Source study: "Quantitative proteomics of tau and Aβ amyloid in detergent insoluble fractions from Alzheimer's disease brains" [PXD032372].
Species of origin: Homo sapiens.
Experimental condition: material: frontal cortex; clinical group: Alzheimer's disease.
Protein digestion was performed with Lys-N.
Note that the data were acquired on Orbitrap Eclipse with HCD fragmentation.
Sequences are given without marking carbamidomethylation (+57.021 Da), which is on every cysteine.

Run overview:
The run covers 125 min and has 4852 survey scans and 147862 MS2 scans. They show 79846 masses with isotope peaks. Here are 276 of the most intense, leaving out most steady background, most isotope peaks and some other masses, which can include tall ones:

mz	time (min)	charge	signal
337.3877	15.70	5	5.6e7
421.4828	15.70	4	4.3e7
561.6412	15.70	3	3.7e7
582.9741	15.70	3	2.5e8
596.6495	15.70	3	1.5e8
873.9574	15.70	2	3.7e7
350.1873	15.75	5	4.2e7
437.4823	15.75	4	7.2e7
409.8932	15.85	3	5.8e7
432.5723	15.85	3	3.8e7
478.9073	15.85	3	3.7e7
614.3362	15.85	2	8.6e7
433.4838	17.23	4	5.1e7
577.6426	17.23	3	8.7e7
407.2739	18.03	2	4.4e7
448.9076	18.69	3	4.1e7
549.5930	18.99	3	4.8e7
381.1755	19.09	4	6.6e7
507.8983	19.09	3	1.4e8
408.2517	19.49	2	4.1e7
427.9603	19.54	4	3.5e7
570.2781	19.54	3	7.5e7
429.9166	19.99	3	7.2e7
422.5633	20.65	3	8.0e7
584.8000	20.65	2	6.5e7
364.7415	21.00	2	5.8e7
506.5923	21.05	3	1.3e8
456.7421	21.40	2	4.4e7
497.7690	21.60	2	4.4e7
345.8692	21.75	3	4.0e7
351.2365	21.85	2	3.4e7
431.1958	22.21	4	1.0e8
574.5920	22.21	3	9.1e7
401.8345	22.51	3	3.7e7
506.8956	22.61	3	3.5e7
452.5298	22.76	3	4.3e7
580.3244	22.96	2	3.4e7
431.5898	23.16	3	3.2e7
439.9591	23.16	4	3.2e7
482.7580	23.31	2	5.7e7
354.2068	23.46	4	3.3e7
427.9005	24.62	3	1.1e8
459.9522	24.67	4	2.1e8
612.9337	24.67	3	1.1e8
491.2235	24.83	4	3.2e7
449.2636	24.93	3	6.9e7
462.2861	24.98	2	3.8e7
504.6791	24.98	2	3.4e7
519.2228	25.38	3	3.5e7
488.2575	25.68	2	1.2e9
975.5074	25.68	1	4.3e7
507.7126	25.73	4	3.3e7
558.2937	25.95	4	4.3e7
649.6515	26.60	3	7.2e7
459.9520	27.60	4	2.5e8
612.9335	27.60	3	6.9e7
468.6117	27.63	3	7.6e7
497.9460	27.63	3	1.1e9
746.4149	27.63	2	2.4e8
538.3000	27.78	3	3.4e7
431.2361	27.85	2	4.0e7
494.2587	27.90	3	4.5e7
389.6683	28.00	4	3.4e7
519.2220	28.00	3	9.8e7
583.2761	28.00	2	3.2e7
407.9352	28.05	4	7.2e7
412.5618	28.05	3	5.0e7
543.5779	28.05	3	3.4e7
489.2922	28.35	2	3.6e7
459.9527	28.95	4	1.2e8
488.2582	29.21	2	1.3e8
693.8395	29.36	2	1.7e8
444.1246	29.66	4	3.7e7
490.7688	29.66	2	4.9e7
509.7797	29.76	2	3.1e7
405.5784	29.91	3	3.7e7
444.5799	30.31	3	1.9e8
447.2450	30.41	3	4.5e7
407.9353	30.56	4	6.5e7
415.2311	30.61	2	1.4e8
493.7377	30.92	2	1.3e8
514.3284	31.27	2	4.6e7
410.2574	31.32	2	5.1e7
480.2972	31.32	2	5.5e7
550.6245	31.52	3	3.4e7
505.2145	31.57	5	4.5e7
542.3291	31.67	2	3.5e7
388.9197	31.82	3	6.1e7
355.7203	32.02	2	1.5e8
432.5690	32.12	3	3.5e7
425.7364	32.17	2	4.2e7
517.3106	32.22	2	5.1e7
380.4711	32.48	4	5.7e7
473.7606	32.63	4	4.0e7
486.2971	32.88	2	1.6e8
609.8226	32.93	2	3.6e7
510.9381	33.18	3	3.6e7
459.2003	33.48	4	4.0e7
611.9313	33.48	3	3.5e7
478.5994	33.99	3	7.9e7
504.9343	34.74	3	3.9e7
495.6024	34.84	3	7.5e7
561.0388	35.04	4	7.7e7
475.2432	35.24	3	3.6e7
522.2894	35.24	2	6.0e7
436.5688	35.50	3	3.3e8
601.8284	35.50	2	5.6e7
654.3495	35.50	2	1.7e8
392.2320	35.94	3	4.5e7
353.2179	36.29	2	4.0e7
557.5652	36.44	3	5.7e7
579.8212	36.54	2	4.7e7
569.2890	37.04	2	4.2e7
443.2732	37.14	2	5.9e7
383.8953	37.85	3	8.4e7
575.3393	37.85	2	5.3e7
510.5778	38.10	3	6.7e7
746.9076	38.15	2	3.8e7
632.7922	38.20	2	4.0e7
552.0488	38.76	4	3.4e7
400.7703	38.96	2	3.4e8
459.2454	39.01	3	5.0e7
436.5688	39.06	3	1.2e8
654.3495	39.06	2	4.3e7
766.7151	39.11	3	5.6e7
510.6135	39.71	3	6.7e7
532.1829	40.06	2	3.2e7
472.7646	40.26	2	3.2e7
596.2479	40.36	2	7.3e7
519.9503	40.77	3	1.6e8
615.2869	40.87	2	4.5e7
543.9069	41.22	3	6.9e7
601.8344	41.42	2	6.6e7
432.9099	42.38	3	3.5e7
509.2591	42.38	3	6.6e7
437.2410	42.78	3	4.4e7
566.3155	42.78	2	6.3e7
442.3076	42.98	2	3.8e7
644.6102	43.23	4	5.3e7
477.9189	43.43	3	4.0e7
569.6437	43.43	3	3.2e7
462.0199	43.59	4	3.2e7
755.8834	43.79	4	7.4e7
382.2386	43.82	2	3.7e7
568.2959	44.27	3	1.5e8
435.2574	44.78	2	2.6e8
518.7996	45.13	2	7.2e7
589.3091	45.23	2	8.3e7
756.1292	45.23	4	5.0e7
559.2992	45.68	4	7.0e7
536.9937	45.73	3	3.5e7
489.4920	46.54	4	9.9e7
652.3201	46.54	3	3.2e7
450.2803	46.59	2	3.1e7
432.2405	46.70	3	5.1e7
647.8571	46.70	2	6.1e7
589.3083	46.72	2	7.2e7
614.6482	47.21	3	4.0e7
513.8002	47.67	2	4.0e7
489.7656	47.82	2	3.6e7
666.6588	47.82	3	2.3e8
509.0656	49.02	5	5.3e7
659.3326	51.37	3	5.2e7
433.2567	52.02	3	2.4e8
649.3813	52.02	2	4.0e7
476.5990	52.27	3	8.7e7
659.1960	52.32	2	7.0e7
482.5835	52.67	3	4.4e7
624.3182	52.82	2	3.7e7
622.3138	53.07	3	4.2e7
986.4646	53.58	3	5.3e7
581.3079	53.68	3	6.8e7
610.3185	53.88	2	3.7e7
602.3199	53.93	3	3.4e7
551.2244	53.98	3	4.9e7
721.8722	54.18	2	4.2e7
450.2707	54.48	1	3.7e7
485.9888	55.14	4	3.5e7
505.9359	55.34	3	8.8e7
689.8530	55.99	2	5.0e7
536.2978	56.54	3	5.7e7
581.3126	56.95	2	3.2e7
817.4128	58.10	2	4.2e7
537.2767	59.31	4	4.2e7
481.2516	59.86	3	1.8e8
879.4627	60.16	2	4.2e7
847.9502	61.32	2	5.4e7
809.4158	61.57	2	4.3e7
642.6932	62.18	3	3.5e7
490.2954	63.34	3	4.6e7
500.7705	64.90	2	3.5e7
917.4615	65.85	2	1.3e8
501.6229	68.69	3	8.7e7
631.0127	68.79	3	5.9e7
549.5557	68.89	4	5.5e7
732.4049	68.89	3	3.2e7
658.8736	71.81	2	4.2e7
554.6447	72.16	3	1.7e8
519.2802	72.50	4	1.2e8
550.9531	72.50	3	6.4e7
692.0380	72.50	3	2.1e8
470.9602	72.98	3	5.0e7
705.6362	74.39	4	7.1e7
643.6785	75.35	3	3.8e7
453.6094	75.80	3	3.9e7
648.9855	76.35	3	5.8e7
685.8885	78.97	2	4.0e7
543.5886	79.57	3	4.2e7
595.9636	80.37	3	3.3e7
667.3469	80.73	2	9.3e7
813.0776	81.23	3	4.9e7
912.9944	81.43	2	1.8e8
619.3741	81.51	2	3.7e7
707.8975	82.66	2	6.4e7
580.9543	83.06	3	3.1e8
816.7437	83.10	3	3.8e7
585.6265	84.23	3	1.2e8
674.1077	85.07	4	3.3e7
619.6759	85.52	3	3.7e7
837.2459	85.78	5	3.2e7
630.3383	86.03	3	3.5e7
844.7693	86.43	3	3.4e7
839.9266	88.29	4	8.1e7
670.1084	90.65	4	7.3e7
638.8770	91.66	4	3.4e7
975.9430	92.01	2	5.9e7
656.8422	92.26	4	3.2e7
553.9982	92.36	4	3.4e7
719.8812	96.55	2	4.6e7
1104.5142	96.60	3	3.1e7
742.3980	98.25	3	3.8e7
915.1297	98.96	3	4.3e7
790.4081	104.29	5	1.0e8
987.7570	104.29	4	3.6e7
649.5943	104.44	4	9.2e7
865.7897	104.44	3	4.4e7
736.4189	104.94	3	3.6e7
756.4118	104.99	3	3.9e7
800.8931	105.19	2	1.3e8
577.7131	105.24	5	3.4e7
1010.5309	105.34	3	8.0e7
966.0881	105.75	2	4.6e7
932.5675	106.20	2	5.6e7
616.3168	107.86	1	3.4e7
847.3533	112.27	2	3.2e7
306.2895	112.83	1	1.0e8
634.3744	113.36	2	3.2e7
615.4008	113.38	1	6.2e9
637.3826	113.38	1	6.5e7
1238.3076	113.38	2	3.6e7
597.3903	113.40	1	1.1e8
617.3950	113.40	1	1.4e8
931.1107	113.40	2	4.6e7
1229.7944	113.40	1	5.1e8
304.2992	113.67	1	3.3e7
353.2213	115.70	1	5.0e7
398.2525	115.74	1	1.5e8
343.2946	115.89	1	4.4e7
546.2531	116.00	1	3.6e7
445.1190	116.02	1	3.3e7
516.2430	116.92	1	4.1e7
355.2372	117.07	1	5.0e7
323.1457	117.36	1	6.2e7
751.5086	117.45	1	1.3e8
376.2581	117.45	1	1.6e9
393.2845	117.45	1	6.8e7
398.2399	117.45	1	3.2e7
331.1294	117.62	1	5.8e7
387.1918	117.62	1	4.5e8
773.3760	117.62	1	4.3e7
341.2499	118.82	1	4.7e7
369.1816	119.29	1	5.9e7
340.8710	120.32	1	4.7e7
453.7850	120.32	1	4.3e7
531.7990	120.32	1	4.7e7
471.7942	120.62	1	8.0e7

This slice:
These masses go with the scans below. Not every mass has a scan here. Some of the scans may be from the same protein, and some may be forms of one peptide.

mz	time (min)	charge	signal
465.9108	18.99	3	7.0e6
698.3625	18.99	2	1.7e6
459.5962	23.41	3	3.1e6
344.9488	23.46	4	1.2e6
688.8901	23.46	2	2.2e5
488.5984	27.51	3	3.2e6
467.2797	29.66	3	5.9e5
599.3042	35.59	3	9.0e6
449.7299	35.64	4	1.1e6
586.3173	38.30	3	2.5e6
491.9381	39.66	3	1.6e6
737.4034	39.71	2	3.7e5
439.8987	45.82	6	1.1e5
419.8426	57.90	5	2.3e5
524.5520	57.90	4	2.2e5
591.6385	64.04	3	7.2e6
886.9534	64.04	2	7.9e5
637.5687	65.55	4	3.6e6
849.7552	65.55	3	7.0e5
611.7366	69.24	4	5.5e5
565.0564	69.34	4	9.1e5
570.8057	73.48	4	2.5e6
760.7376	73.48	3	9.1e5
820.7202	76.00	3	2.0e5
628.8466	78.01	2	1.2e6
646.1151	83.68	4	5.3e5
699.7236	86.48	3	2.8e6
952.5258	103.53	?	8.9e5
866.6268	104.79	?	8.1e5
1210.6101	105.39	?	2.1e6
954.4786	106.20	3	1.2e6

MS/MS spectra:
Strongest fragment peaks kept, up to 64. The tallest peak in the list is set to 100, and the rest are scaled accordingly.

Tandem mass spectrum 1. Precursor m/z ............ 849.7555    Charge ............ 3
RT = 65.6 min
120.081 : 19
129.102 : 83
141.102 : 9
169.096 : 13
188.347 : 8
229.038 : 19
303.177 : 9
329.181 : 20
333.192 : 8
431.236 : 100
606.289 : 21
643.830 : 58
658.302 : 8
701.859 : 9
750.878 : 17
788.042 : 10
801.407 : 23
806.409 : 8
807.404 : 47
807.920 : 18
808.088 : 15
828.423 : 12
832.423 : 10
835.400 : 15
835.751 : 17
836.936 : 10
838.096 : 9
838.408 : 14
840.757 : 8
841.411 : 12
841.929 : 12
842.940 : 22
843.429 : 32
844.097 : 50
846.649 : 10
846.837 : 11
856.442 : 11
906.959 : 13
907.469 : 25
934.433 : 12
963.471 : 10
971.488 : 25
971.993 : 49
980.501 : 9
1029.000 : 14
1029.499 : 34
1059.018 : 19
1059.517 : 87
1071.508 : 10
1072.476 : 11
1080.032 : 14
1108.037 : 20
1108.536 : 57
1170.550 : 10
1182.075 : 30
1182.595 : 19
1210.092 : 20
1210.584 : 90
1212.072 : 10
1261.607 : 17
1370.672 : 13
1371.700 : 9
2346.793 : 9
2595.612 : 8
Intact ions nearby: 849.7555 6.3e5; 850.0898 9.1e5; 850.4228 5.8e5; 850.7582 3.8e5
Peak labels:
m/z 303.177: y2
m/z 431.236: y3
m/z 643.830: y11^2
m/z 750.878: y13^2
m/z 842.940: y15^2
m/z 971.488: y17^2
m/z 1029.000: y18^2
m/z 1108.037: y20^2
m/z 1210.092: y22^2
m/z 333.192: b3
m/z 606.289: b6
m/z 934.433: b9
m/z 1261.607: b12
m/z 1059.018: b20^2
m/z 1170.550: y10-17
m/z 169.096: b2-17
m/z 1029.499: b10-18
m/z 120.081: Imm-F
m/z 971.993: y17^2 13C
What it could be:
1. KGFGTDEQAIVDVVANRSNDQRQ (confidence 0.99)

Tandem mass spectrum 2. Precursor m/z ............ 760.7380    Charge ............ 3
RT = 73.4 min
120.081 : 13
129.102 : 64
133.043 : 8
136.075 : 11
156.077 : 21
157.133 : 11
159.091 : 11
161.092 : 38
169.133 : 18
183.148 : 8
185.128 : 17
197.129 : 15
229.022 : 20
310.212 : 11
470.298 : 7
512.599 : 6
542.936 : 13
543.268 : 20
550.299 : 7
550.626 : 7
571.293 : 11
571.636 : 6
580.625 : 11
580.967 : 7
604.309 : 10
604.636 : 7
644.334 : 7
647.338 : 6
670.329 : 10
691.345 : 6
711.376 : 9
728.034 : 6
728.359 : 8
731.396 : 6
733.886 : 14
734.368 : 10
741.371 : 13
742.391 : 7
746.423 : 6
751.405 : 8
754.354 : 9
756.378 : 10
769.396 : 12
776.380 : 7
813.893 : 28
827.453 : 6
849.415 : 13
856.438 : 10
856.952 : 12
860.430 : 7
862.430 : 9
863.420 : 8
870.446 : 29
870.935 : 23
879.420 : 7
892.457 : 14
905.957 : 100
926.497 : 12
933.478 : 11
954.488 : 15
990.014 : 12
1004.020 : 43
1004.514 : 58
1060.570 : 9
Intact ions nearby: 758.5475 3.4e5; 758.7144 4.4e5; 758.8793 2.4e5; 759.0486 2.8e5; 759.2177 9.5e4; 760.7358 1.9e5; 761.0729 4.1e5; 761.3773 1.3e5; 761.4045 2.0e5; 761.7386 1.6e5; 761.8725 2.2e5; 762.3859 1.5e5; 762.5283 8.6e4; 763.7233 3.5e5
Peak labels:
m/z 161.092: y2
m/z 470.298: y5
m/z 670.329: b5
m/z 741.371: b6
m/z 926.497: b8
m/z 733.886: b13^2
m/z 813.893: b14^2
m/z 870.446: b15^2
m/z 905.957: b16^2
m/z 954.488: b17^2
m/z 1004.020: b18^2
m/z 1060.570: b19^2
m/z 310.212: int PVL
m/z 120.081: Imm-F
m/z 133.043: Imm-C(cam)
m/z 1004.514: b18^2 13C
What it could be:
1. KEFHQAGKPIGLCCIAPVLAA (confidence 0.99)

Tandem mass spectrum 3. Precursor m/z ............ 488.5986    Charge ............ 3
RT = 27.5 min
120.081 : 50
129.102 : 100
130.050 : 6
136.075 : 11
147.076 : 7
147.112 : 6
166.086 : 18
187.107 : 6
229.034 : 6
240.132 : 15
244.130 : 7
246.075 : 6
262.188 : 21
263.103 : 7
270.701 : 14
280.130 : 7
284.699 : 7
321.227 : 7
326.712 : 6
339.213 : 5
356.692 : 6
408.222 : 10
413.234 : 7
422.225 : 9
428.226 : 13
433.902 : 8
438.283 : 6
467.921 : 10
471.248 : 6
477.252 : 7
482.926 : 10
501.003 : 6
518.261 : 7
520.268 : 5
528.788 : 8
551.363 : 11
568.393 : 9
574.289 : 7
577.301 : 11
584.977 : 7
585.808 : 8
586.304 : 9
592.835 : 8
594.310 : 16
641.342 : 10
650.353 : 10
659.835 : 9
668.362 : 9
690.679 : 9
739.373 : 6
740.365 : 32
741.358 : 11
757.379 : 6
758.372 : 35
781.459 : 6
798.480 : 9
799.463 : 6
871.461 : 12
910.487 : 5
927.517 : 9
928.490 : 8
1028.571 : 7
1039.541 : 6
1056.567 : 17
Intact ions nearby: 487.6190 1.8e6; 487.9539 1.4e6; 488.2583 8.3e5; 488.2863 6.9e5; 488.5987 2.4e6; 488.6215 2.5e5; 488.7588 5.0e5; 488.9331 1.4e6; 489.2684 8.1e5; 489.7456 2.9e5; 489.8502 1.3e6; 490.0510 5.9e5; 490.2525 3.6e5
Peak labels:
m/z 166.086: y1
m/z 280.130: y2
m/z 408.222: y3
m/z 422.225: y10^3
m/z 568.393: b5
m/z 284.699: b5^2
m/z 798.480: b7
m/z 927.517: b8
m/z 1056.567: b9
m/z 528.788: b9^2
m/z 592.835: b10^2
m/z 263.103: y2-17
m/z 659.835: y11-17^2
m/z 339.213: b3-17
m/z 438.283: b4-17
m/z 551.363: b5-17
m/z 326.712: b6-17^2
m/z 781.459: b7-17
m/z 910.487: b8-17
m/z 1039.541: b9-17
m/z 520.268: b9-17^2
m/z 641.342: b11-17^2
m/z 1028.571: a9
m/z 482.926: parent-17^3
m/z 120.081: Imm-F
What it could be:
1. KARVITEEEKNF (confidence 0.99)

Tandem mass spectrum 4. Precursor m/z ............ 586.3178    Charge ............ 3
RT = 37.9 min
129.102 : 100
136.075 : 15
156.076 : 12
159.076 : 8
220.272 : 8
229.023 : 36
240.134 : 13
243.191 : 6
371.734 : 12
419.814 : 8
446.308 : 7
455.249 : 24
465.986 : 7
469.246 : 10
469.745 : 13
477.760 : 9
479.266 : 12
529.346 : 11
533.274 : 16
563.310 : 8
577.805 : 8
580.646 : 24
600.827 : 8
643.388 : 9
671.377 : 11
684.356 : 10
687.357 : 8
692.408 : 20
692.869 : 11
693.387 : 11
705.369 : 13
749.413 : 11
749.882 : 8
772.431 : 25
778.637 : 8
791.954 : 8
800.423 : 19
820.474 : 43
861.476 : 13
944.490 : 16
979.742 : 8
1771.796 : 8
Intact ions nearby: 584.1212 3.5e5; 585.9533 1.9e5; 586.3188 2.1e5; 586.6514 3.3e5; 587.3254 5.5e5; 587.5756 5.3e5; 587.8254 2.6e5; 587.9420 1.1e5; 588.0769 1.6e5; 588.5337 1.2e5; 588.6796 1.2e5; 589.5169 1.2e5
Peak labels:
m/z 529.346: y4
m/z 692.408: y5
m/z 820.474: y6
m/z 479.266: y7^2
m/z 800.423: b7
m/z 469.246: b8^2
m/z 533.274: b9^2
m/z 772.431: a7
m/z 580.646: parent-17^3
m/z 136.075: Imm-Y
What it could be:
1. KRDAESIHQYLLQR (confidence 0.90)

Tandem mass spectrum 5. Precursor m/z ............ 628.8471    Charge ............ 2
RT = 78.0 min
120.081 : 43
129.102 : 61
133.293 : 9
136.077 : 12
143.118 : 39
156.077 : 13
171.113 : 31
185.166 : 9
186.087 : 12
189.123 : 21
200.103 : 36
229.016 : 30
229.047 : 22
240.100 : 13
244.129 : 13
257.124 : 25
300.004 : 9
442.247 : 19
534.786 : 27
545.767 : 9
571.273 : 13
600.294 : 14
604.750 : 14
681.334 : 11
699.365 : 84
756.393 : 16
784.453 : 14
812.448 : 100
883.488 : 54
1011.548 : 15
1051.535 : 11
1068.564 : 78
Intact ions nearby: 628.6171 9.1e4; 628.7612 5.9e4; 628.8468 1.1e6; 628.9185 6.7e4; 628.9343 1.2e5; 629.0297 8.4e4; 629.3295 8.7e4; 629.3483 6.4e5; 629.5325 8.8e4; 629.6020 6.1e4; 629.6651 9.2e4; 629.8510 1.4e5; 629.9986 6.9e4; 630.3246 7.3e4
Peak labels:
m/z 189.123: y2
m/z 600.294: b5
m/z 699.365: b6
m/z 812.448: b7
m/z 883.488: b8
m/z 442.247: b8^2
m/z 1011.548: b9
m/z 1068.564: b10
m/z 534.786: b10^2
m/z 171.113: y2-18
m/z 1051.535: b10-17
m/z 784.453: a7
m/z 186.087: int QG
m/z 200.103: int AQ
m/z 257.124: int AQG
What it could be:
1. KNIEDVIAQGIG (confidence 0.99)

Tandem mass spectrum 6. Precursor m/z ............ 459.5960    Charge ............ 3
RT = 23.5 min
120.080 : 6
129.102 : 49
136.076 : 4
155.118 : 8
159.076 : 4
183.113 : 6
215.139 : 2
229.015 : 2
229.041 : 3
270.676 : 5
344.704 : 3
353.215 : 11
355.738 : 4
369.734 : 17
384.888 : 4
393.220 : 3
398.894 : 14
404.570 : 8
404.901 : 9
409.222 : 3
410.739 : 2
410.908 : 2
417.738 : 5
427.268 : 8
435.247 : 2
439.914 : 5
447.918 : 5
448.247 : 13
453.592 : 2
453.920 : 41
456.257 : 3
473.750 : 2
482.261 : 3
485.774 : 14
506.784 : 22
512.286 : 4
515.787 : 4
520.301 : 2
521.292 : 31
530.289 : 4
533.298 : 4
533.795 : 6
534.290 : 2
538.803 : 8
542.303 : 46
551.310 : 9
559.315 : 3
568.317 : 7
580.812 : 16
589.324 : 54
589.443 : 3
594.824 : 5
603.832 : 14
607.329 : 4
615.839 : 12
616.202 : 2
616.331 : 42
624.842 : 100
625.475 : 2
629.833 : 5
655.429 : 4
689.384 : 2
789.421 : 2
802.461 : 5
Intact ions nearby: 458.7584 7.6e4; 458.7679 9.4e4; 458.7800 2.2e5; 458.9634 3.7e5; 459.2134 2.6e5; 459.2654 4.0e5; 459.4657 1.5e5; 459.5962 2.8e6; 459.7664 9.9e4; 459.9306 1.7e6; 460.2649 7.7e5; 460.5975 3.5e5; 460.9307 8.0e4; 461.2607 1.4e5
Peak labels:
m/z 353.215: y5^2
m/z 417.738: y6^2
m/z 482.261: y7^2
m/z 538.803: y8^2
m/z 589.324: y9^2
m/z 393.220: y9^3
m/z 624.842: y10^2
m/z 344.704: y5-17^2
m/z 409.222: y6-17^2
m/z 473.750: y7-17^2
m/z 530.289: y8-17^2
m/z 580.812: y9-17^2
m/z 615.839: y10-18^2
m/z 616.331: y10-17^2
m/z 183.113: b2-17
m/z 453.592: parent-18^3
m/z 453.920: parent-17^3
m/z 215.139: int TL
m/z 120.080: Imm-F
What it could be:
1. KATLEEARRRF (confidence 0.99)

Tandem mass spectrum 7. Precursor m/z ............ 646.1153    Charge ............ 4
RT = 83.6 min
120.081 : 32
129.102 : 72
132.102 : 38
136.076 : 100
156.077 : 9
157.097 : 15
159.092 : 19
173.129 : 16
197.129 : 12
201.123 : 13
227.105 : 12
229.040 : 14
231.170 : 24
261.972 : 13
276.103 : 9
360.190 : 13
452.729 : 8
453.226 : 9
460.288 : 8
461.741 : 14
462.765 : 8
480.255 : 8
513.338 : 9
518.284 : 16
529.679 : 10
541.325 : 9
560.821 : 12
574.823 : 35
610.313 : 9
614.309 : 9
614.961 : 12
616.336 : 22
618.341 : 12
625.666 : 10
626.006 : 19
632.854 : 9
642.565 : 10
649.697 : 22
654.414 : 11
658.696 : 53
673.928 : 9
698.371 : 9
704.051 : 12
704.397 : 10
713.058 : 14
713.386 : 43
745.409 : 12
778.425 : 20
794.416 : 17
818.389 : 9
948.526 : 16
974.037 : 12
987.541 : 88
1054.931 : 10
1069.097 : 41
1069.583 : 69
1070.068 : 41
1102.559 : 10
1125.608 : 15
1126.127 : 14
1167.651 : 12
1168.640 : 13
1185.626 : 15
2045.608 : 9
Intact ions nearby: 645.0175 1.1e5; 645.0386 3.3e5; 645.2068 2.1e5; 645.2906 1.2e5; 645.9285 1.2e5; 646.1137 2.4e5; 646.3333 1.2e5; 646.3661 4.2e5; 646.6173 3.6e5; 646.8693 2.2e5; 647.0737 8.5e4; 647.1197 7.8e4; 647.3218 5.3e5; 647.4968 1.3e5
Peak labels:
m/z 132.102: y1
m/z 231.170: y2
m/z 480.255: b4
m/z 794.416: b7
m/z 461.741: b8^2
m/z 518.284: b9^2
m/z 574.823: b10^2
m/z 618.341: b11^2
m/z 987.541: b18^2
m/z 658.696: b18^3
m/z 713.058: b19^3
m/z 1125.608: b20^2
m/z 227.105: b2-17
m/z 453.226: b8-17^2
m/z 360.190: int PVY
m/z 136.076: Imm-Y
What it could be:
1. KDHVEGKQILSADLRSPVYLTVL (confidence 0.99)

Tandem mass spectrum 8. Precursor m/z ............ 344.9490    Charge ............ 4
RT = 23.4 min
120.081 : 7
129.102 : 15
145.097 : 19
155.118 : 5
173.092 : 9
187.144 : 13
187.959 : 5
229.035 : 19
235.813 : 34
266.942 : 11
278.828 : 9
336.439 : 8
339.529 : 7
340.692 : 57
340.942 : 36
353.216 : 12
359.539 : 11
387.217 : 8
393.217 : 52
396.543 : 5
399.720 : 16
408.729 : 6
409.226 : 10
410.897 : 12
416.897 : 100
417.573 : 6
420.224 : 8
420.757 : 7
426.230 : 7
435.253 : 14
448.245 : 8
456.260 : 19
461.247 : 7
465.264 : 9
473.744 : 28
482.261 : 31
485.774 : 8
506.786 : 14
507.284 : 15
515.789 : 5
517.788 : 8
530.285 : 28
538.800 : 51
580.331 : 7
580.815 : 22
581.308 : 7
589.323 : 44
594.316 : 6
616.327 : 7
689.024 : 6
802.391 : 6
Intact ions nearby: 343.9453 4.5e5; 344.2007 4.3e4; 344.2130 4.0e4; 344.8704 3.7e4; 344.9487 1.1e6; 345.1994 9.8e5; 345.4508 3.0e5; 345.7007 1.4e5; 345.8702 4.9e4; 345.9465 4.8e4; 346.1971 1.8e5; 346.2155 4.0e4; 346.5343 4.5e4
Same neutral mass as scan 6, at another charge and at about the same time. Shared peaks include that scan's y5^2, y7^2, y8^2, y9^2 and y9^3.
Peak labels:
m/z 353.216: y5^2
m/z 235.813: y5^3
m/z 278.828: y6^3
m/z 482.261: y7^2
m/z 538.800: y8^2
m/z 359.539: y8^3
m/z 589.323: y9^2
m/z 393.217: y9^3
m/z 416.897: y10^3
m/z 408.729: y6-18^2
m/z 409.226: y6-17^2
m/z 473.744: y7-17^2
m/z 530.285: y8-17^2
m/z 580.815: y9-17^2
m/z 616.327: y10-17^2
m/z 340.692: parent-17^4
m/z 145.097: int AT-28
m/z 173.092: int AT
m/z 120.081: Imm-F
m/z 340.942: parent-17^4 13C
What it could be:
1. KATLEEARRRF (confidence 0.99)

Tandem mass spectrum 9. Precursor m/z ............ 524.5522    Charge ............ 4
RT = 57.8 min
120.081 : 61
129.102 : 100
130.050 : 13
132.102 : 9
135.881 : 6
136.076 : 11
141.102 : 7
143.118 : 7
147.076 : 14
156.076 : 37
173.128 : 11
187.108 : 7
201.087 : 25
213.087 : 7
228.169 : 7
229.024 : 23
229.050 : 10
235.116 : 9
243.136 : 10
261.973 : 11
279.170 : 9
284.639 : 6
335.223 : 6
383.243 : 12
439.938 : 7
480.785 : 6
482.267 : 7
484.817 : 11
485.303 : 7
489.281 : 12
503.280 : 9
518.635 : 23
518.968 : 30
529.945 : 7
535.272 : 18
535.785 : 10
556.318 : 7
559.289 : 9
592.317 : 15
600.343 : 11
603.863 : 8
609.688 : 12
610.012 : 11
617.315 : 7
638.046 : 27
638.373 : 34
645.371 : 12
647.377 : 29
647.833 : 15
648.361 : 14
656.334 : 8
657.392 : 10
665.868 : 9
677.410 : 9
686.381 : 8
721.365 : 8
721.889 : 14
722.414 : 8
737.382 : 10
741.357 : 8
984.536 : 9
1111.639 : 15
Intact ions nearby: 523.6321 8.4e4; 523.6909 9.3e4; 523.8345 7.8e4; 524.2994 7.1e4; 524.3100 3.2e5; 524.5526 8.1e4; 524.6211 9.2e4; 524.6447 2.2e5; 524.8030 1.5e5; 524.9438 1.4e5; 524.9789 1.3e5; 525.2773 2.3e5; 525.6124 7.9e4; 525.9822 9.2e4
Peak labels:
m/z 156.076: y1
m/z 383.243: y7^2
m/z 228.169: b2
m/z 665.868: b12^2
m/z 722.414: b13^2
m/z 609.688: b17^3
m/z 647.377: b18^3
m/z 503.280: y9-18^2
m/z 120.081: Imm-F
What it could be:
1. KVRAGRGFSLEELRVAGIH (confidence 0.90)

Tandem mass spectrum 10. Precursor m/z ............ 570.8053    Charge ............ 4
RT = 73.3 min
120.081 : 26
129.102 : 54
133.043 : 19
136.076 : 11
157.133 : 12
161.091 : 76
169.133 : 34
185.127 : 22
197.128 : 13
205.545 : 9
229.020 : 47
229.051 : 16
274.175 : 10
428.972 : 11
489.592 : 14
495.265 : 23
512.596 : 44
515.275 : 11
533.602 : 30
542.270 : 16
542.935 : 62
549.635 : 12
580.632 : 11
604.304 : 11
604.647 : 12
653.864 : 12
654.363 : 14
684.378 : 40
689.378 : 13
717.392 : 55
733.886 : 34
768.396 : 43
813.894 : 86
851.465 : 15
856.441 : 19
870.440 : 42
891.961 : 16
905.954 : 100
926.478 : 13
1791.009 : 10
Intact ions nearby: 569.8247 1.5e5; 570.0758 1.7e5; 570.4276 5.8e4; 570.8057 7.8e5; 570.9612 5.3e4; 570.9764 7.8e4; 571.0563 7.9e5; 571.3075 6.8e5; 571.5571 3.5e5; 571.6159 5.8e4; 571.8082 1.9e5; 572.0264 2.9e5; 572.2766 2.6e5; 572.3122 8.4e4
Same neutral mass as scan 2, at another charge and at about the same time. Shared peaks include scan 2's b8, b13^2, b14^2, b15^2, b16^2 and y2.
Peak labels:
m/z 161.091: y2
m/z 274.175: y3
m/z 542.270: b4
m/z 926.478: b8
m/z 653.864: b12^2
m/z 733.886: b13^2
m/z 489.592: b13^3
m/z 813.894: b14^2
m/z 542.935: b14^3
m/z 870.440: b15^2
m/z 580.632: b15^3
m/z 905.954: b16^2
m/z 604.304: b16^3
m/z 157.133: int IA-28
m/z 169.133: int PV-28
m/z 185.127: int IA
m/z 197.128: int PV
m/z 120.081: Imm-F
m/z 133.043: Imm-C(cam)
m/z 654.363: b12^2 13C
What it could be:
1. KEFHQAGKPIGLCCIAPVLAA (confidence 0.90)

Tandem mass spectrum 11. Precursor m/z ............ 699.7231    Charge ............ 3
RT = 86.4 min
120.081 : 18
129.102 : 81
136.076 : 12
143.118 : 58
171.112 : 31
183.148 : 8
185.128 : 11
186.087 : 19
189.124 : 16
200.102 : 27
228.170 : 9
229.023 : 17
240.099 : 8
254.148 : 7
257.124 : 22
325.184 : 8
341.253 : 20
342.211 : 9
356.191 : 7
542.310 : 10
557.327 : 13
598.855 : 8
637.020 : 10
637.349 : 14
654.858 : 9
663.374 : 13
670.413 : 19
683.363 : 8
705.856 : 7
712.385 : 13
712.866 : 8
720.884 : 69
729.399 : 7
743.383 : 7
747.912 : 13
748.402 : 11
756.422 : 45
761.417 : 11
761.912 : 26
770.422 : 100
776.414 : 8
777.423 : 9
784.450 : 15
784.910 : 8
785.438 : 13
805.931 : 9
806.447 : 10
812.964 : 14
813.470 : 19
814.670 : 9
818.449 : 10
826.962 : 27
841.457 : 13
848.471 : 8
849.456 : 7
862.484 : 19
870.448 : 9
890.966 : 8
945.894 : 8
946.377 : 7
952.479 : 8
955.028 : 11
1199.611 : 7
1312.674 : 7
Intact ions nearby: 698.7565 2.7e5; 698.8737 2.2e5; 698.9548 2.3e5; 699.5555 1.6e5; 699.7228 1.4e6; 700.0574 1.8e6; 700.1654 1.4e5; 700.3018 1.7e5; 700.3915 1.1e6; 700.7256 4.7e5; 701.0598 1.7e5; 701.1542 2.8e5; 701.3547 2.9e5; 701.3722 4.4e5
Against scan 5, this peptide measures about 840.47 Da heavier. The peaks in common include scan 5's y2. Shifted by that mass, divided by the ion's charge: that scan's b8^2 to 862.484 (b16^2 here), b10^2 to 955.028 (b18^2 here).
Peak labels:
m/z 189.124: y2
m/z 228.170: b2
m/z 341.253: b3
m/z 557.327: b5
m/z 670.413: b6
m/z 784.450: b7
m/z 542.310: b10^2
m/z 598.855: b11^2
m/z 663.374: b12^2
m/z 720.884: b13^2
m/z 770.422: b14^2
m/z 826.962: b15^2
m/z 862.484: b16^2
m/z 955.028: b18^2
m/z 171.112: y2-18
m/z 356.191: y4-18
m/z 705.856: y14-17^2
m/z 870.448: y17-17^2
m/z 654.858: b12-17^2
m/z 761.417: b14-18^2
m/z 761.912: b14-17^2
m/z 818.449: b15-17^2
m/z 185.128: int IA
m/z 186.087: int QG
m/z 200.102: int AQ
m/z 257.124: int AQG
What it could be:
1. KVISELNGKNIEDVIAQGIG (confidence 0.99)

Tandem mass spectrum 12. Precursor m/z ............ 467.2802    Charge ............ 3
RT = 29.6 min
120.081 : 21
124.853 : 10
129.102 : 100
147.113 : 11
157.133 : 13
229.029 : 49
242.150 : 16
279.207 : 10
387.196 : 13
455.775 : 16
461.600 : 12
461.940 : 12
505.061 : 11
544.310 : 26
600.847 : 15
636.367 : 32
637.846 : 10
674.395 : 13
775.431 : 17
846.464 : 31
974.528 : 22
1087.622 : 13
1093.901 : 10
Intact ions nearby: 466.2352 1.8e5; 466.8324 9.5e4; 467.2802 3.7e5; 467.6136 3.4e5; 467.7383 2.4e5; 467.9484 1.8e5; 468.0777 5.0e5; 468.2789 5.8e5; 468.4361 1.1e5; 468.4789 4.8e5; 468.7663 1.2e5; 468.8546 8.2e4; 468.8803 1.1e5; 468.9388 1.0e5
Peak labels:
m/z 147.113: y1
m/z 674.395: y5
m/z 775.431: y6
m/z 846.464: y7
m/z 974.528: y8
m/z 1087.622: y9
m/z 544.310: y9^2
m/z 600.847: y10^2
m/z 636.367: y11^2
m/z 129.102: y1-18
m/z 461.600: parent-17^3
What it could be:
1. KAILQATLREEK (confidence 0.99)

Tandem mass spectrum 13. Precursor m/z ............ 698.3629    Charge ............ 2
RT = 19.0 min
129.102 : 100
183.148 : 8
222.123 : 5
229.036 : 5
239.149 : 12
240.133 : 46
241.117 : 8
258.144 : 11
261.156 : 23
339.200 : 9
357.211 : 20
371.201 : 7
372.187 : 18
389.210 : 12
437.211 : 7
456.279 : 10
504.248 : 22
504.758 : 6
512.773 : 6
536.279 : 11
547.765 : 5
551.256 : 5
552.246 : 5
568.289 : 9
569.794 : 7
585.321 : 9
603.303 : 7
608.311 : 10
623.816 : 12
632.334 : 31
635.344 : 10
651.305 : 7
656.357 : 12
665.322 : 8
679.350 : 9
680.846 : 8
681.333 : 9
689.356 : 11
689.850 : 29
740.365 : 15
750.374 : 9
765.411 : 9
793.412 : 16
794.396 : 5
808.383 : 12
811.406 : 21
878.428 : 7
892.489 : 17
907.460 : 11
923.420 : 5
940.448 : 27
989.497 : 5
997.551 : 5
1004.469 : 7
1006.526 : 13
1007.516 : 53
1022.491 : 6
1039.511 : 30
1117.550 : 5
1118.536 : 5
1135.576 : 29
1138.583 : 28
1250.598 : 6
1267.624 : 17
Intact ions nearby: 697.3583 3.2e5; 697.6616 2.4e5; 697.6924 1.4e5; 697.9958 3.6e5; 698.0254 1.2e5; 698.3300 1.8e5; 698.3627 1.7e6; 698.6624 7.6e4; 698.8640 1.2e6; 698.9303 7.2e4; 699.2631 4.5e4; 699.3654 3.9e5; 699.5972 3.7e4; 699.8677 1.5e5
Peak labels:
m/z 261.156: y2
m/z 389.210: y3
m/z 504.248: y4
m/z 603.303: y5
m/z 740.365: y6
m/z 811.406: y7
m/z 940.448: y8
m/z 1039.511: y9
m/z 1138.583: y10
m/z 569.794: y10^2
m/z 1267.624: y11
m/z 258.144: b2
m/z 357.211: b3
m/z 456.279: b4
m/z 585.321: b5
m/z 656.357: b6
m/z 793.412: b7
m/z 892.489: b8
m/z 1007.516: b9
m/z 1135.576: b10
m/z 568.289: b10^2
m/z 632.334: b11^2
m/z 371.201: y3-18
m/z 372.187: y3-17
m/z 923.420: y8-17
m/z 1022.491: y9-17
m/z 1250.598: y11-17
m/z 240.133: b2-18
m/z 241.117: b2-17
m/z 339.200: b3-18
m/z 989.497: b9-18
m/z 1117.550: b10-18
m/z 1118.536: b10-17
m/z 623.816: b11-17^2
m/z 689.356: parent-18^2
m/z 689.850: parent-17^2
m/z 437.211: int VEAH
What it could be:
1. KEVVEAHVDQKN (confidence 0.99)

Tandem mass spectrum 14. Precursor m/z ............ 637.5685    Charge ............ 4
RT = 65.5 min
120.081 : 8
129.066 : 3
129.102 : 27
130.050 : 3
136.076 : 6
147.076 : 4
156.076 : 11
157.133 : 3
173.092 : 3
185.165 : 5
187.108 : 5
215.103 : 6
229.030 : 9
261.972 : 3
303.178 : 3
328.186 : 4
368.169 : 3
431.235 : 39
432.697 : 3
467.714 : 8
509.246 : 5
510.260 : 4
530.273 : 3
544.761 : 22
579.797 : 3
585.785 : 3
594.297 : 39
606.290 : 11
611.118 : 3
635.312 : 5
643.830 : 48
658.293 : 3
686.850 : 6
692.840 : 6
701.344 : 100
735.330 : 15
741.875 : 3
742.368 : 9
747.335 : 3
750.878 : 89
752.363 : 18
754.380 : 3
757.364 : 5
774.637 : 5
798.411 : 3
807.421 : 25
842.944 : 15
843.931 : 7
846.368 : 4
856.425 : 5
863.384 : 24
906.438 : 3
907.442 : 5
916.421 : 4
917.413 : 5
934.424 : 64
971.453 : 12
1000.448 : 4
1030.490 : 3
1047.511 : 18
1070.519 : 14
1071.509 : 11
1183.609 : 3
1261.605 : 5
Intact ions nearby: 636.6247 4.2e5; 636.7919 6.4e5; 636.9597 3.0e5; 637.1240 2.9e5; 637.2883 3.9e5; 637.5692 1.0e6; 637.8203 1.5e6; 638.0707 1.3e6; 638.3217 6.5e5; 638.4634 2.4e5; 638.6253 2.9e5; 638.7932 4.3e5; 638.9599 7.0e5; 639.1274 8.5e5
Same neutral mass as scan 1, at another charge and at about the same time. The peaks in common include that scan's b6, b9, b12, y2, y3, y11^2, y13^2 and y15^2.
Peak labels:
m/z 147.076: y1
m/z 303.178: y2
m/z 431.235: y3
m/z 747.335: y6
m/z 509.246: y8^2
m/z 544.761: y9^2
m/z 594.297: y10^2
m/z 643.830: y11^2
m/z 701.344: y12^2
m/z 750.878: y13^2
m/z 807.421: y14^2
m/z 842.944: y15^2
m/z 606.290: b6
m/z 735.330: b7
m/z 368.169: b7^2
m/z 863.384: b8
m/z 934.424: b9
m/z 467.714: b9^2
m/z 1047.511: b10
m/z 1261.605: b12
m/z 129.066: y1-18
m/z 130.050: y1-17
m/z 1000.448: y8-17
m/z 585.785: y10-17^2
m/z 635.312: y11-17^2
m/z 741.875: y13-18^2
m/z 742.368: y13-17^2
m/z 798.411: y14-18^2
m/z 846.368: b8-17
m/z 916.421: b9-18
m/z 1030.490: b10-17
m/z 187.108: int VD-28
m/z 215.103: int VD
m/z 328.186: int IVD
m/z 120.081: Imm-F
What it could be:
1. KGFGTDEQAIVDVVANRSNDQRQ (confidence 0.99)

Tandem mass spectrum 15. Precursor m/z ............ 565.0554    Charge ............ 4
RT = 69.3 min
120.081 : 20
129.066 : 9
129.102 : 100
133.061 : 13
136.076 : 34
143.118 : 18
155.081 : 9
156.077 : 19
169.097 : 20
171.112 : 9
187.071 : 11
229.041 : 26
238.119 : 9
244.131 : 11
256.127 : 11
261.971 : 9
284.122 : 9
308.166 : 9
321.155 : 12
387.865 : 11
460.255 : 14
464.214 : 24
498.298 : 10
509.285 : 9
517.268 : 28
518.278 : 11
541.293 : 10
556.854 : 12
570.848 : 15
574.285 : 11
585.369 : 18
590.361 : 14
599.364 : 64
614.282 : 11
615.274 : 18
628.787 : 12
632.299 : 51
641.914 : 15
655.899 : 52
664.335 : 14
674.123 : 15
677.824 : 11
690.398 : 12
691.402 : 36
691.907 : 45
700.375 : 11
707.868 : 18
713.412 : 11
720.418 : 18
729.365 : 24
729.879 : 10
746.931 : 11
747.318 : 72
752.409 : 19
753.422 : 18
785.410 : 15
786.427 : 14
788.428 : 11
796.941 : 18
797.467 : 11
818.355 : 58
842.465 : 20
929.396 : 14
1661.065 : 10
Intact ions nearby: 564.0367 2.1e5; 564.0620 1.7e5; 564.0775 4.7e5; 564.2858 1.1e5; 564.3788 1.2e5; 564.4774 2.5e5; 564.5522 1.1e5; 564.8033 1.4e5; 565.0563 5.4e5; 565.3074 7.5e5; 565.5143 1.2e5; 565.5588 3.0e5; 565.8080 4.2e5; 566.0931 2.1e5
Peak labels:
m/z 133.061: y1
m/z 517.268: y4
m/z 632.299: y5
m/z 747.318: y6
m/z 818.355: y7
m/z 244.131: b2
m/z 570.848: b10^2
m/z 599.364: b11^2
m/z 655.899: b12^2
m/z 720.418: b13^2
m/z 614.282: y5-18
m/z 615.274: y5-17
m/z 929.396: y8-18
m/z 590.361: b11-18^2
m/z 746.931: b14-18^2
What it could be:
1. KDIKKILDSVGIEADDDRLN (confidence 0.90)

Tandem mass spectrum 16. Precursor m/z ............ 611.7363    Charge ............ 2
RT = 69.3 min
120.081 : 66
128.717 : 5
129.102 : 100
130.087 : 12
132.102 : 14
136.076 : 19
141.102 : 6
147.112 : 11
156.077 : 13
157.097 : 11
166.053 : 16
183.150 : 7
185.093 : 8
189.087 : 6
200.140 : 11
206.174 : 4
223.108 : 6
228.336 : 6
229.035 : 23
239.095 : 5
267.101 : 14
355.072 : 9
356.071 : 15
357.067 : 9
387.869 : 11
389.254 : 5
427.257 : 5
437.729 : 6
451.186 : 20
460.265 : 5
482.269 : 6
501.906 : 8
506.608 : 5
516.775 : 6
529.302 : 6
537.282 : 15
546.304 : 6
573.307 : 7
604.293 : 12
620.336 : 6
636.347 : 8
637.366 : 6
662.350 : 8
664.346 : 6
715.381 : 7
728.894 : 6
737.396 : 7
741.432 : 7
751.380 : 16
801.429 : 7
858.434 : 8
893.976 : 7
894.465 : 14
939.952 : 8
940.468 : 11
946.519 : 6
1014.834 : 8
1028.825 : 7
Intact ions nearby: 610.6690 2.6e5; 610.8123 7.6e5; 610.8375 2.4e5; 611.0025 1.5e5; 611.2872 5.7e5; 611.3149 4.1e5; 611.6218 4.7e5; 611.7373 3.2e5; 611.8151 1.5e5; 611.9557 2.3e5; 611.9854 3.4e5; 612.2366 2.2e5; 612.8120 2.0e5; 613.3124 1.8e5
Peak labels: nothing assigned
What it could be: unidentified

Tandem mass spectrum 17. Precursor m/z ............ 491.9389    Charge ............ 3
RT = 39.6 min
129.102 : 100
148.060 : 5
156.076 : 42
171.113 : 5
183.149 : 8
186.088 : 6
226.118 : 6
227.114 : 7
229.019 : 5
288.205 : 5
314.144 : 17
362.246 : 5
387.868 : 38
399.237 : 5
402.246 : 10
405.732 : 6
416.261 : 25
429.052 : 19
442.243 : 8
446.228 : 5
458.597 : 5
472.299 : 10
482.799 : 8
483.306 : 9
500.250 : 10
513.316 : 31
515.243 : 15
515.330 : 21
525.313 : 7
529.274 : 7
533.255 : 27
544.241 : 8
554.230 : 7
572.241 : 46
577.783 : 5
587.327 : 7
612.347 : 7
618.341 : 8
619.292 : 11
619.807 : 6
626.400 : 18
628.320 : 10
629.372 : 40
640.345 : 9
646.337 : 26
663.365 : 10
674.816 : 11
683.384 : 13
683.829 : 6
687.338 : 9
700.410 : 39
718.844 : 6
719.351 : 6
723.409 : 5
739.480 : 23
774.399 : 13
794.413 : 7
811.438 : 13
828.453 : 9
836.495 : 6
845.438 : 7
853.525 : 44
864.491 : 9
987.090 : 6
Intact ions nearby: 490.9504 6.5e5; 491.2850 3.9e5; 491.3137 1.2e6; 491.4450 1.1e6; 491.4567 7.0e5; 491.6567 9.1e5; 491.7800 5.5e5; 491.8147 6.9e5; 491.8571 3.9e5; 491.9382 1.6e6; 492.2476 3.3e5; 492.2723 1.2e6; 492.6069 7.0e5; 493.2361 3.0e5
Peak labels:
m/z 288.205: y2
m/z 416.261: y3
m/z 515.330: y4
m/z 629.372: y5
m/z 700.410: y6
m/z 446.228: b4
m/z 533.255: b5
m/z 646.337: b6
m/z 774.399: b7
m/z 845.438: b8
m/z 399.237: y3-17
m/z 612.347: y5-17
m/z 683.384: y6-17
m/z 811.438: y7-17
m/z 515.243: b5-18
m/z 618.341: a6
m/z 314.144: int QAN
What it could be:
1. KSTESLQANVQRL (confidence 0.99)

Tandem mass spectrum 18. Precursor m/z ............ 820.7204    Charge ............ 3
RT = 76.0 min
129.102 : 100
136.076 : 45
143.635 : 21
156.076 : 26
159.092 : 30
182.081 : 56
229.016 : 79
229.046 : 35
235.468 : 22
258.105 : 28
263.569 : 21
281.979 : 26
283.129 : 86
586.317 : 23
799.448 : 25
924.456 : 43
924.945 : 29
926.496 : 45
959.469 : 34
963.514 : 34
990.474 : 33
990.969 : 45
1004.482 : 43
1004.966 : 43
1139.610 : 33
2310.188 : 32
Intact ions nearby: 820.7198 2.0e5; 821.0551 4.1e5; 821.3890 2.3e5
Peak labels:
m/z 182.081: y1
m/z 283.129: y2
m/z 926.496: b7
m/z 924.456: b15^2
m/z 1004.482: b16^2
m/z 136.076: Imm-Y
m/z 159.092: Imm-W
What it could be:
1. KIWEQIQPDLHTNDECVATY (confidence 0.90)

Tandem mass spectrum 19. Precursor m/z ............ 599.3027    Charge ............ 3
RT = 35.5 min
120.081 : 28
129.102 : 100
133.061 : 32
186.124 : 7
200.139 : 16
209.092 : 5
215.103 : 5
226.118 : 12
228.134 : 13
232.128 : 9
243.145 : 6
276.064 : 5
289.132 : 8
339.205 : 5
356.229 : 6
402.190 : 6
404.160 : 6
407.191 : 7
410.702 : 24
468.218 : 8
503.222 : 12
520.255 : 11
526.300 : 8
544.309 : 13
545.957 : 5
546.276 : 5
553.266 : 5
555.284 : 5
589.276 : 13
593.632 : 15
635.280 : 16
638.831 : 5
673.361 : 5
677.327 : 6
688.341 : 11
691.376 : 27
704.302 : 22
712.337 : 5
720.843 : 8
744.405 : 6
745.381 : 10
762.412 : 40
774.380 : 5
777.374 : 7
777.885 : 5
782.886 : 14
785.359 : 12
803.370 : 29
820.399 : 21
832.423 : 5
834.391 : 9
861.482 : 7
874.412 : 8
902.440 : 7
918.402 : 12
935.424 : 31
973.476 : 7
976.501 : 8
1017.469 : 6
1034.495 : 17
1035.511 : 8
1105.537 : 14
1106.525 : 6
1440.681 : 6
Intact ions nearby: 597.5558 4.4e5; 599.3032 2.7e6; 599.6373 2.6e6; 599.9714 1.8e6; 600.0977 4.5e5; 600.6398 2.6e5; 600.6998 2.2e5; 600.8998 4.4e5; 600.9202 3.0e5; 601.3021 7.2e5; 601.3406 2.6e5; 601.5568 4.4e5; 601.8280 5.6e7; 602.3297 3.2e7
Peak labels:
m/z 133.061: y1
m/z 232.128: y2
m/z 520.255: y4
m/z 635.280: y5
m/z 820.399: y7
m/z 410.702: y7^2
m/z 935.424: y8
m/z 468.218: y8^2
m/z 1034.495: y9
m/z 1105.537: y10
m/z 553.266: y10^2
m/z 677.327: y12^2
m/z 1440.681: y13
m/z 720.843: y13^2
m/z 777.374: y14^2
m/z 243.145: b2
m/z 356.229: b3
m/z 544.309: b5
m/z 691.376: b6
m/z 762.412: b7
m/z 861.482: b8
m/z 976.501: b9
m/z 638.831: b12^2
m/z 782.886: b14^2
m/z 832.423: b15^2
m/z 215.103: y2-17
m/z 503.222: y4-17
m/z 803.370: y7-17
m/z 402.190: y7-17^2
m/z 918.402: y8-17
m/z 1017.469: y9-17
m/z 712.337: y13-17^2
m/z 226.118: b2-17
m/z 339.205: b3-17
m/z 526.300: b5-18
m/z 673.361: b6-18
m/z 744.405: b7-18
m/z 745.381: b7-17
m/z 774.380: b14-17^2
m/z 593.632: parent-17^3
m/z 186.124: int GK
m/z 200.139: int NL-28
m/z 228.134: int NL
m/z 276.064: int DC
m/z 289.132: int CK
m/z 404.160: int KDC
m/z 407.191: int STFA
m/z 120.081: Imm-F
What it could be:
1. KNLSTFAVDGKDCKVN (confidence 0.99)

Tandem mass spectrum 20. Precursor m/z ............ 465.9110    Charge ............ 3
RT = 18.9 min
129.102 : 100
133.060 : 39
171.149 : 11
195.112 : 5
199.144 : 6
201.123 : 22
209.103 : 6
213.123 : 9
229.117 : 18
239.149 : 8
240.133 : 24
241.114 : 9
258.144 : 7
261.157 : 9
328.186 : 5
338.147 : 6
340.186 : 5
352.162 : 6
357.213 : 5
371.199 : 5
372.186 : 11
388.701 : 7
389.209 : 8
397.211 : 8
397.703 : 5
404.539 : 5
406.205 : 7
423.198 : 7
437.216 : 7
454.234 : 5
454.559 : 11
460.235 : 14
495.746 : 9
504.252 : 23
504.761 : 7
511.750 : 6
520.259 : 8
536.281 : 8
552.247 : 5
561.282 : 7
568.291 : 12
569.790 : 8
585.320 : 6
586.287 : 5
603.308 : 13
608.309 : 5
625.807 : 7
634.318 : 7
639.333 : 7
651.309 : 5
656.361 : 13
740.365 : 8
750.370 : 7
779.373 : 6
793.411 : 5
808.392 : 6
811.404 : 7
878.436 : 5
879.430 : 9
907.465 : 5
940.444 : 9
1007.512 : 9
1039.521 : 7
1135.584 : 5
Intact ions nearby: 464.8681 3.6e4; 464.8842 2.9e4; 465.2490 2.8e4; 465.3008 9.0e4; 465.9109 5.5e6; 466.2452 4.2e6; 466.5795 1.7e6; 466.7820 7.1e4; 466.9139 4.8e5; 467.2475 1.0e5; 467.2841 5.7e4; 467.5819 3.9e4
The same neutral mass as scan 13, in a different charge state and at about the same time. The peaks in common include that scan's y2, y3, y5, y6, y7, y8, y9 and y10^2.
Peak labels:
m/z 133.060: y1
m/z 261.157: y2
m/z 389.209: y3
m/z 195.112: y3^2
m/z 603.308: y5
m/z 740.365: y6
m/z 811.404: y7
m/z 406.205: y7^2
m/z 940.444: y8
m/z 1039.521: y9
m/z 520.259: y9^2
m/z 569.790: y10^2
m/z 634.318: y11^2
m/z 258.144: b2
m/z 357.213: b3
m/z 585.320: b5
m/z 656.361: b6
m/z 793.411: b7
m/z 397.211: b7^2
m/z 1007.512: b9
m/z 504.252: b9^2
m/z 1135.584: b10
m/z 568.291: b10^2
m/z 372.186: y3-17
m/z 586.287: y5-17
m/z 511.750: y9-17^2
m/z 561.282: y10-17^2
m/z 625.807: y11-17^2
m/z 240.133: b2-18
m/z 241.114: b2-17
m/z 340.186: b3-17
m/z 639.333: b6-17
m/z 388.701: b7-17^2
m/z 495.746: b9-17^2
m/z 460.235: parent-17^3
m/z 171.149: int VV-28
m/z 199.144: int VV
m/z 201.123: int EV-28
m/z 209.103: int AH
m/z 229.117: int EV
m/z 328.186: int EVV
m/z 338.147: int EAH
m/z 352.162: int HVD
m/z 423.198: int AHVD
m/z 437.216: int VEAH
What it could be:
1. KEVVEAHVDQKN (confidence 0.99)

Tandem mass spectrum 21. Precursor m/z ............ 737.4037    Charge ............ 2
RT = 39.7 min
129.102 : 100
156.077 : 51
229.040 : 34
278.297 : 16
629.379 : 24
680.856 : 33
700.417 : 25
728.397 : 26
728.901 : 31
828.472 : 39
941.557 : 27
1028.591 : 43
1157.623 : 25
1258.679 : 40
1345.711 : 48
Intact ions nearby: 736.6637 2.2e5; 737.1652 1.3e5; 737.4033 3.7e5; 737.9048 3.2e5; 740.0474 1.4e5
Peak labels:
m/z 629.379: y5
m/z 700.417: y6
m/z 828.472: y7
m/z 941.557: y8
m/z 1028.591: y9
m/z 1157.623: y10
m/z 1258.679: y11
m/z 1345.711: y12
m/z 728.397: parent-18^2
m/z 728.901: parent-17^2
What it could be:
1. KSTESLQANVQRL (confidence 0.99)

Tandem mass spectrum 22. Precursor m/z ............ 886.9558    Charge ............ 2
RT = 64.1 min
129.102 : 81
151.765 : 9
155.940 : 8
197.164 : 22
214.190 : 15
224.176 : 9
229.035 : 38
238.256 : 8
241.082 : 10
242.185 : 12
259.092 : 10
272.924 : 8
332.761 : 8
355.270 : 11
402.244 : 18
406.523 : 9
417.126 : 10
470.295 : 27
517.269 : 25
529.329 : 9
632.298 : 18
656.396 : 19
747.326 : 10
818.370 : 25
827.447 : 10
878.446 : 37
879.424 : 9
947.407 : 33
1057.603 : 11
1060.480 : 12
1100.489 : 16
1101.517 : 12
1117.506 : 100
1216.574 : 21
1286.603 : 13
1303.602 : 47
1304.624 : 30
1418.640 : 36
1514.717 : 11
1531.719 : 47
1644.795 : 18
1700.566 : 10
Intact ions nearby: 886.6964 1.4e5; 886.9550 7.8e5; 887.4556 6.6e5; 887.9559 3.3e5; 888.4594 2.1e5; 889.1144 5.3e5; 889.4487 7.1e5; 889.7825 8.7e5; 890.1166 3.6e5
Compared with scan 15, the neutral mass is about 484.30 Da lighter. Shared peaks include that scan's y4, y5, y6 and y7.
Peak labels:
m/z 402.244: y3
m/z 517.269: y4
m/z 632.298: y5
m/z 747.326: y6
m/z 818.370: y7
m/z 947.407: y8
m/z 1060.480: y9
m/z 1117.506: y10
m/z 1216.574: y11
m/z 1303.602: y12
m/z 1418.640: y13
m/z 1531.719: y14
m/z 1644.795: y15
m/z 242.185: b2
m/z 355.270: b3
m/z 470.295: b4
m/z 656.396: b6
m/z 1100.489: y10-17
m/z 224.176: b2-18
m/z 214.190: a2
m/z 878.446: parent-17^2
m/z 417.126: int ADDD
What it could be:
1. KILDSVGIEADDDRLN (confidence 0.99)

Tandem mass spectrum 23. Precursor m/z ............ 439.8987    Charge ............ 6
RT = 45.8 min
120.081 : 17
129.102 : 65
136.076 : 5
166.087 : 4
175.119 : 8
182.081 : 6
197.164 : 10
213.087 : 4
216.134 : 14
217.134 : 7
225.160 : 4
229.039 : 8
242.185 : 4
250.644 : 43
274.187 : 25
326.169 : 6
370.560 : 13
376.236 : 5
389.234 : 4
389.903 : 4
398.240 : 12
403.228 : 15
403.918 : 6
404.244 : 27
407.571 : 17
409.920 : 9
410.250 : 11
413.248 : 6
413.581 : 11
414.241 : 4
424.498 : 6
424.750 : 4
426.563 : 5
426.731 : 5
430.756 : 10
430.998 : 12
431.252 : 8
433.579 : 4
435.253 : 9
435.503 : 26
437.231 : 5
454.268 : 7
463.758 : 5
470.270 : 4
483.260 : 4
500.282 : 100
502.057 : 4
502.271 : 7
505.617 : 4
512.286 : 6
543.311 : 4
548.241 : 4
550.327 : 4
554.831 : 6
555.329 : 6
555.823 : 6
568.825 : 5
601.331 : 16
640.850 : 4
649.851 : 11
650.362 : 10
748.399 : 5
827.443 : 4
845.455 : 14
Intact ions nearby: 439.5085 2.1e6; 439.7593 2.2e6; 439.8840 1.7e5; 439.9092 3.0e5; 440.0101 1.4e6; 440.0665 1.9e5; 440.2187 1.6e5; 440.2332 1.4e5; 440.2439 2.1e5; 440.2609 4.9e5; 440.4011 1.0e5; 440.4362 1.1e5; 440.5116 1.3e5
Peak labels: nothing assigned
What it could be: no reliable match
A peptide near this m/z would explain some peaks: KISKPDLKPFTPEVR (4+), giving y1 175.119, b2 242.185, y2 274.187, y3 403.228, y4 500.282, y5 601.331, y6 748.399, y7 845.455

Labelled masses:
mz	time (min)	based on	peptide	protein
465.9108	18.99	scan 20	KEVVEAHVDQKN	GATD3
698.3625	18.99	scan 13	KEVVEAHVDQKN	GATD3
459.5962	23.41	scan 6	KATLEEARRRF	NPEPPS
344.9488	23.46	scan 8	KATLEEARRRF	NPEPPS
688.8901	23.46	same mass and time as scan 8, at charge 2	KATLEEARRRF	NPEPPS
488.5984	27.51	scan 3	KARVITEEEKNF	RPL13
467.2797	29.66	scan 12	KAILQATLREEK	AIMP1
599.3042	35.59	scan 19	KNLSTFAVDGKDCKVN	GATD3
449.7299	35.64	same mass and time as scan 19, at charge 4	KNLSTFAVDGKDCKVN	GATD3
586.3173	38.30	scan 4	KRDAESIHQYLLQR	NPEPPS
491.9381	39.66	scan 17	KSTESLQANVQRL	RPL13
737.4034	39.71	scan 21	KSTESLQANVQRL	RPL13
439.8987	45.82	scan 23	unassigned	-
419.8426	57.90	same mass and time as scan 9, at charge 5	KVRAGRGFSLEELRVAGIH	RPL13
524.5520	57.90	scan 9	KVRAGRGFSLEELRVAGIH	RPL13
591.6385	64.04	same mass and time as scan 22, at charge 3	KILDSVGIEADDDRLN	RPLP2
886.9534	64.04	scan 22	KILDSVGIEADDDRLN	RPLP2
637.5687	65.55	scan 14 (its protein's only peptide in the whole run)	KGFGTDEQAIVDVVANRSNDQRQ	ANXA7 (rests on one peptide)
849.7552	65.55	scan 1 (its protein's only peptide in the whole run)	KGFGTDEQAIVDVVANRSNDQRQ	ANXA7 (rests on one peptide)
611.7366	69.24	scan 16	unassigned	-
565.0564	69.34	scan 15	KDIKKILDSVGIEADDDRLN	RPLP2
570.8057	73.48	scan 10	KEFHQAGKPIGLCCIAPVLAA	GATD3
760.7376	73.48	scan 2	KEFHQAGKPIGLCCIAPVLAA	GATD3
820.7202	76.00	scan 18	KIWEQIQPDLHTNDECVATY	AIMP1
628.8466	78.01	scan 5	KNIEDVIAQGIG	RPLP2
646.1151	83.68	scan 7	KDHVEGKQILSADLRSPVYLTVL	NPEPPS
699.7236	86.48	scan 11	KVISELNGKNIEDVIAQGIG	RPLP2
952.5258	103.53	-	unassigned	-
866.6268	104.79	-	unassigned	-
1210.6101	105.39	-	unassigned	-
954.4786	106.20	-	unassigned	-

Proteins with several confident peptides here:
- Scans 2, 10, 13, 19 and 20: 3 peptides of Glutamine amidotransferase-like class 1 domain-containing protein 3, mitochondrial (GATD3, P0DPI2). These scans cover residues 141-156, 164-184 and 223-234 of its 268 residues.
- Scans 3, 9, 17 and 21: 3 peptides of Large ribosomal subunit protein eL13 (RPL13, P26373). These scans cover residues 69-87, 105-117 and 165-176 of its 211 residues.
- Scans 4, 6, 7 and 8: 3 peptides of Puromycin-sensitive aminopeptidase (NPEPPS, P55786). These scans cover residues 719-752 and 899-912 of its 919 residues.
- Scans 5, 11, 15 and 22: 4 peptides of Large ribosomal subunit protein P2 (RPLP2, P05387). These scans cover residues 21-60 of its 115 residues.
- Scans 12 and 18: 2 peptides of Aminoacyl tRNA synthase complex-interacting multifunctional protein 1 (AIMP1, Q12904). These scans cover residues 35-46 and 269-288 of its 312 residues.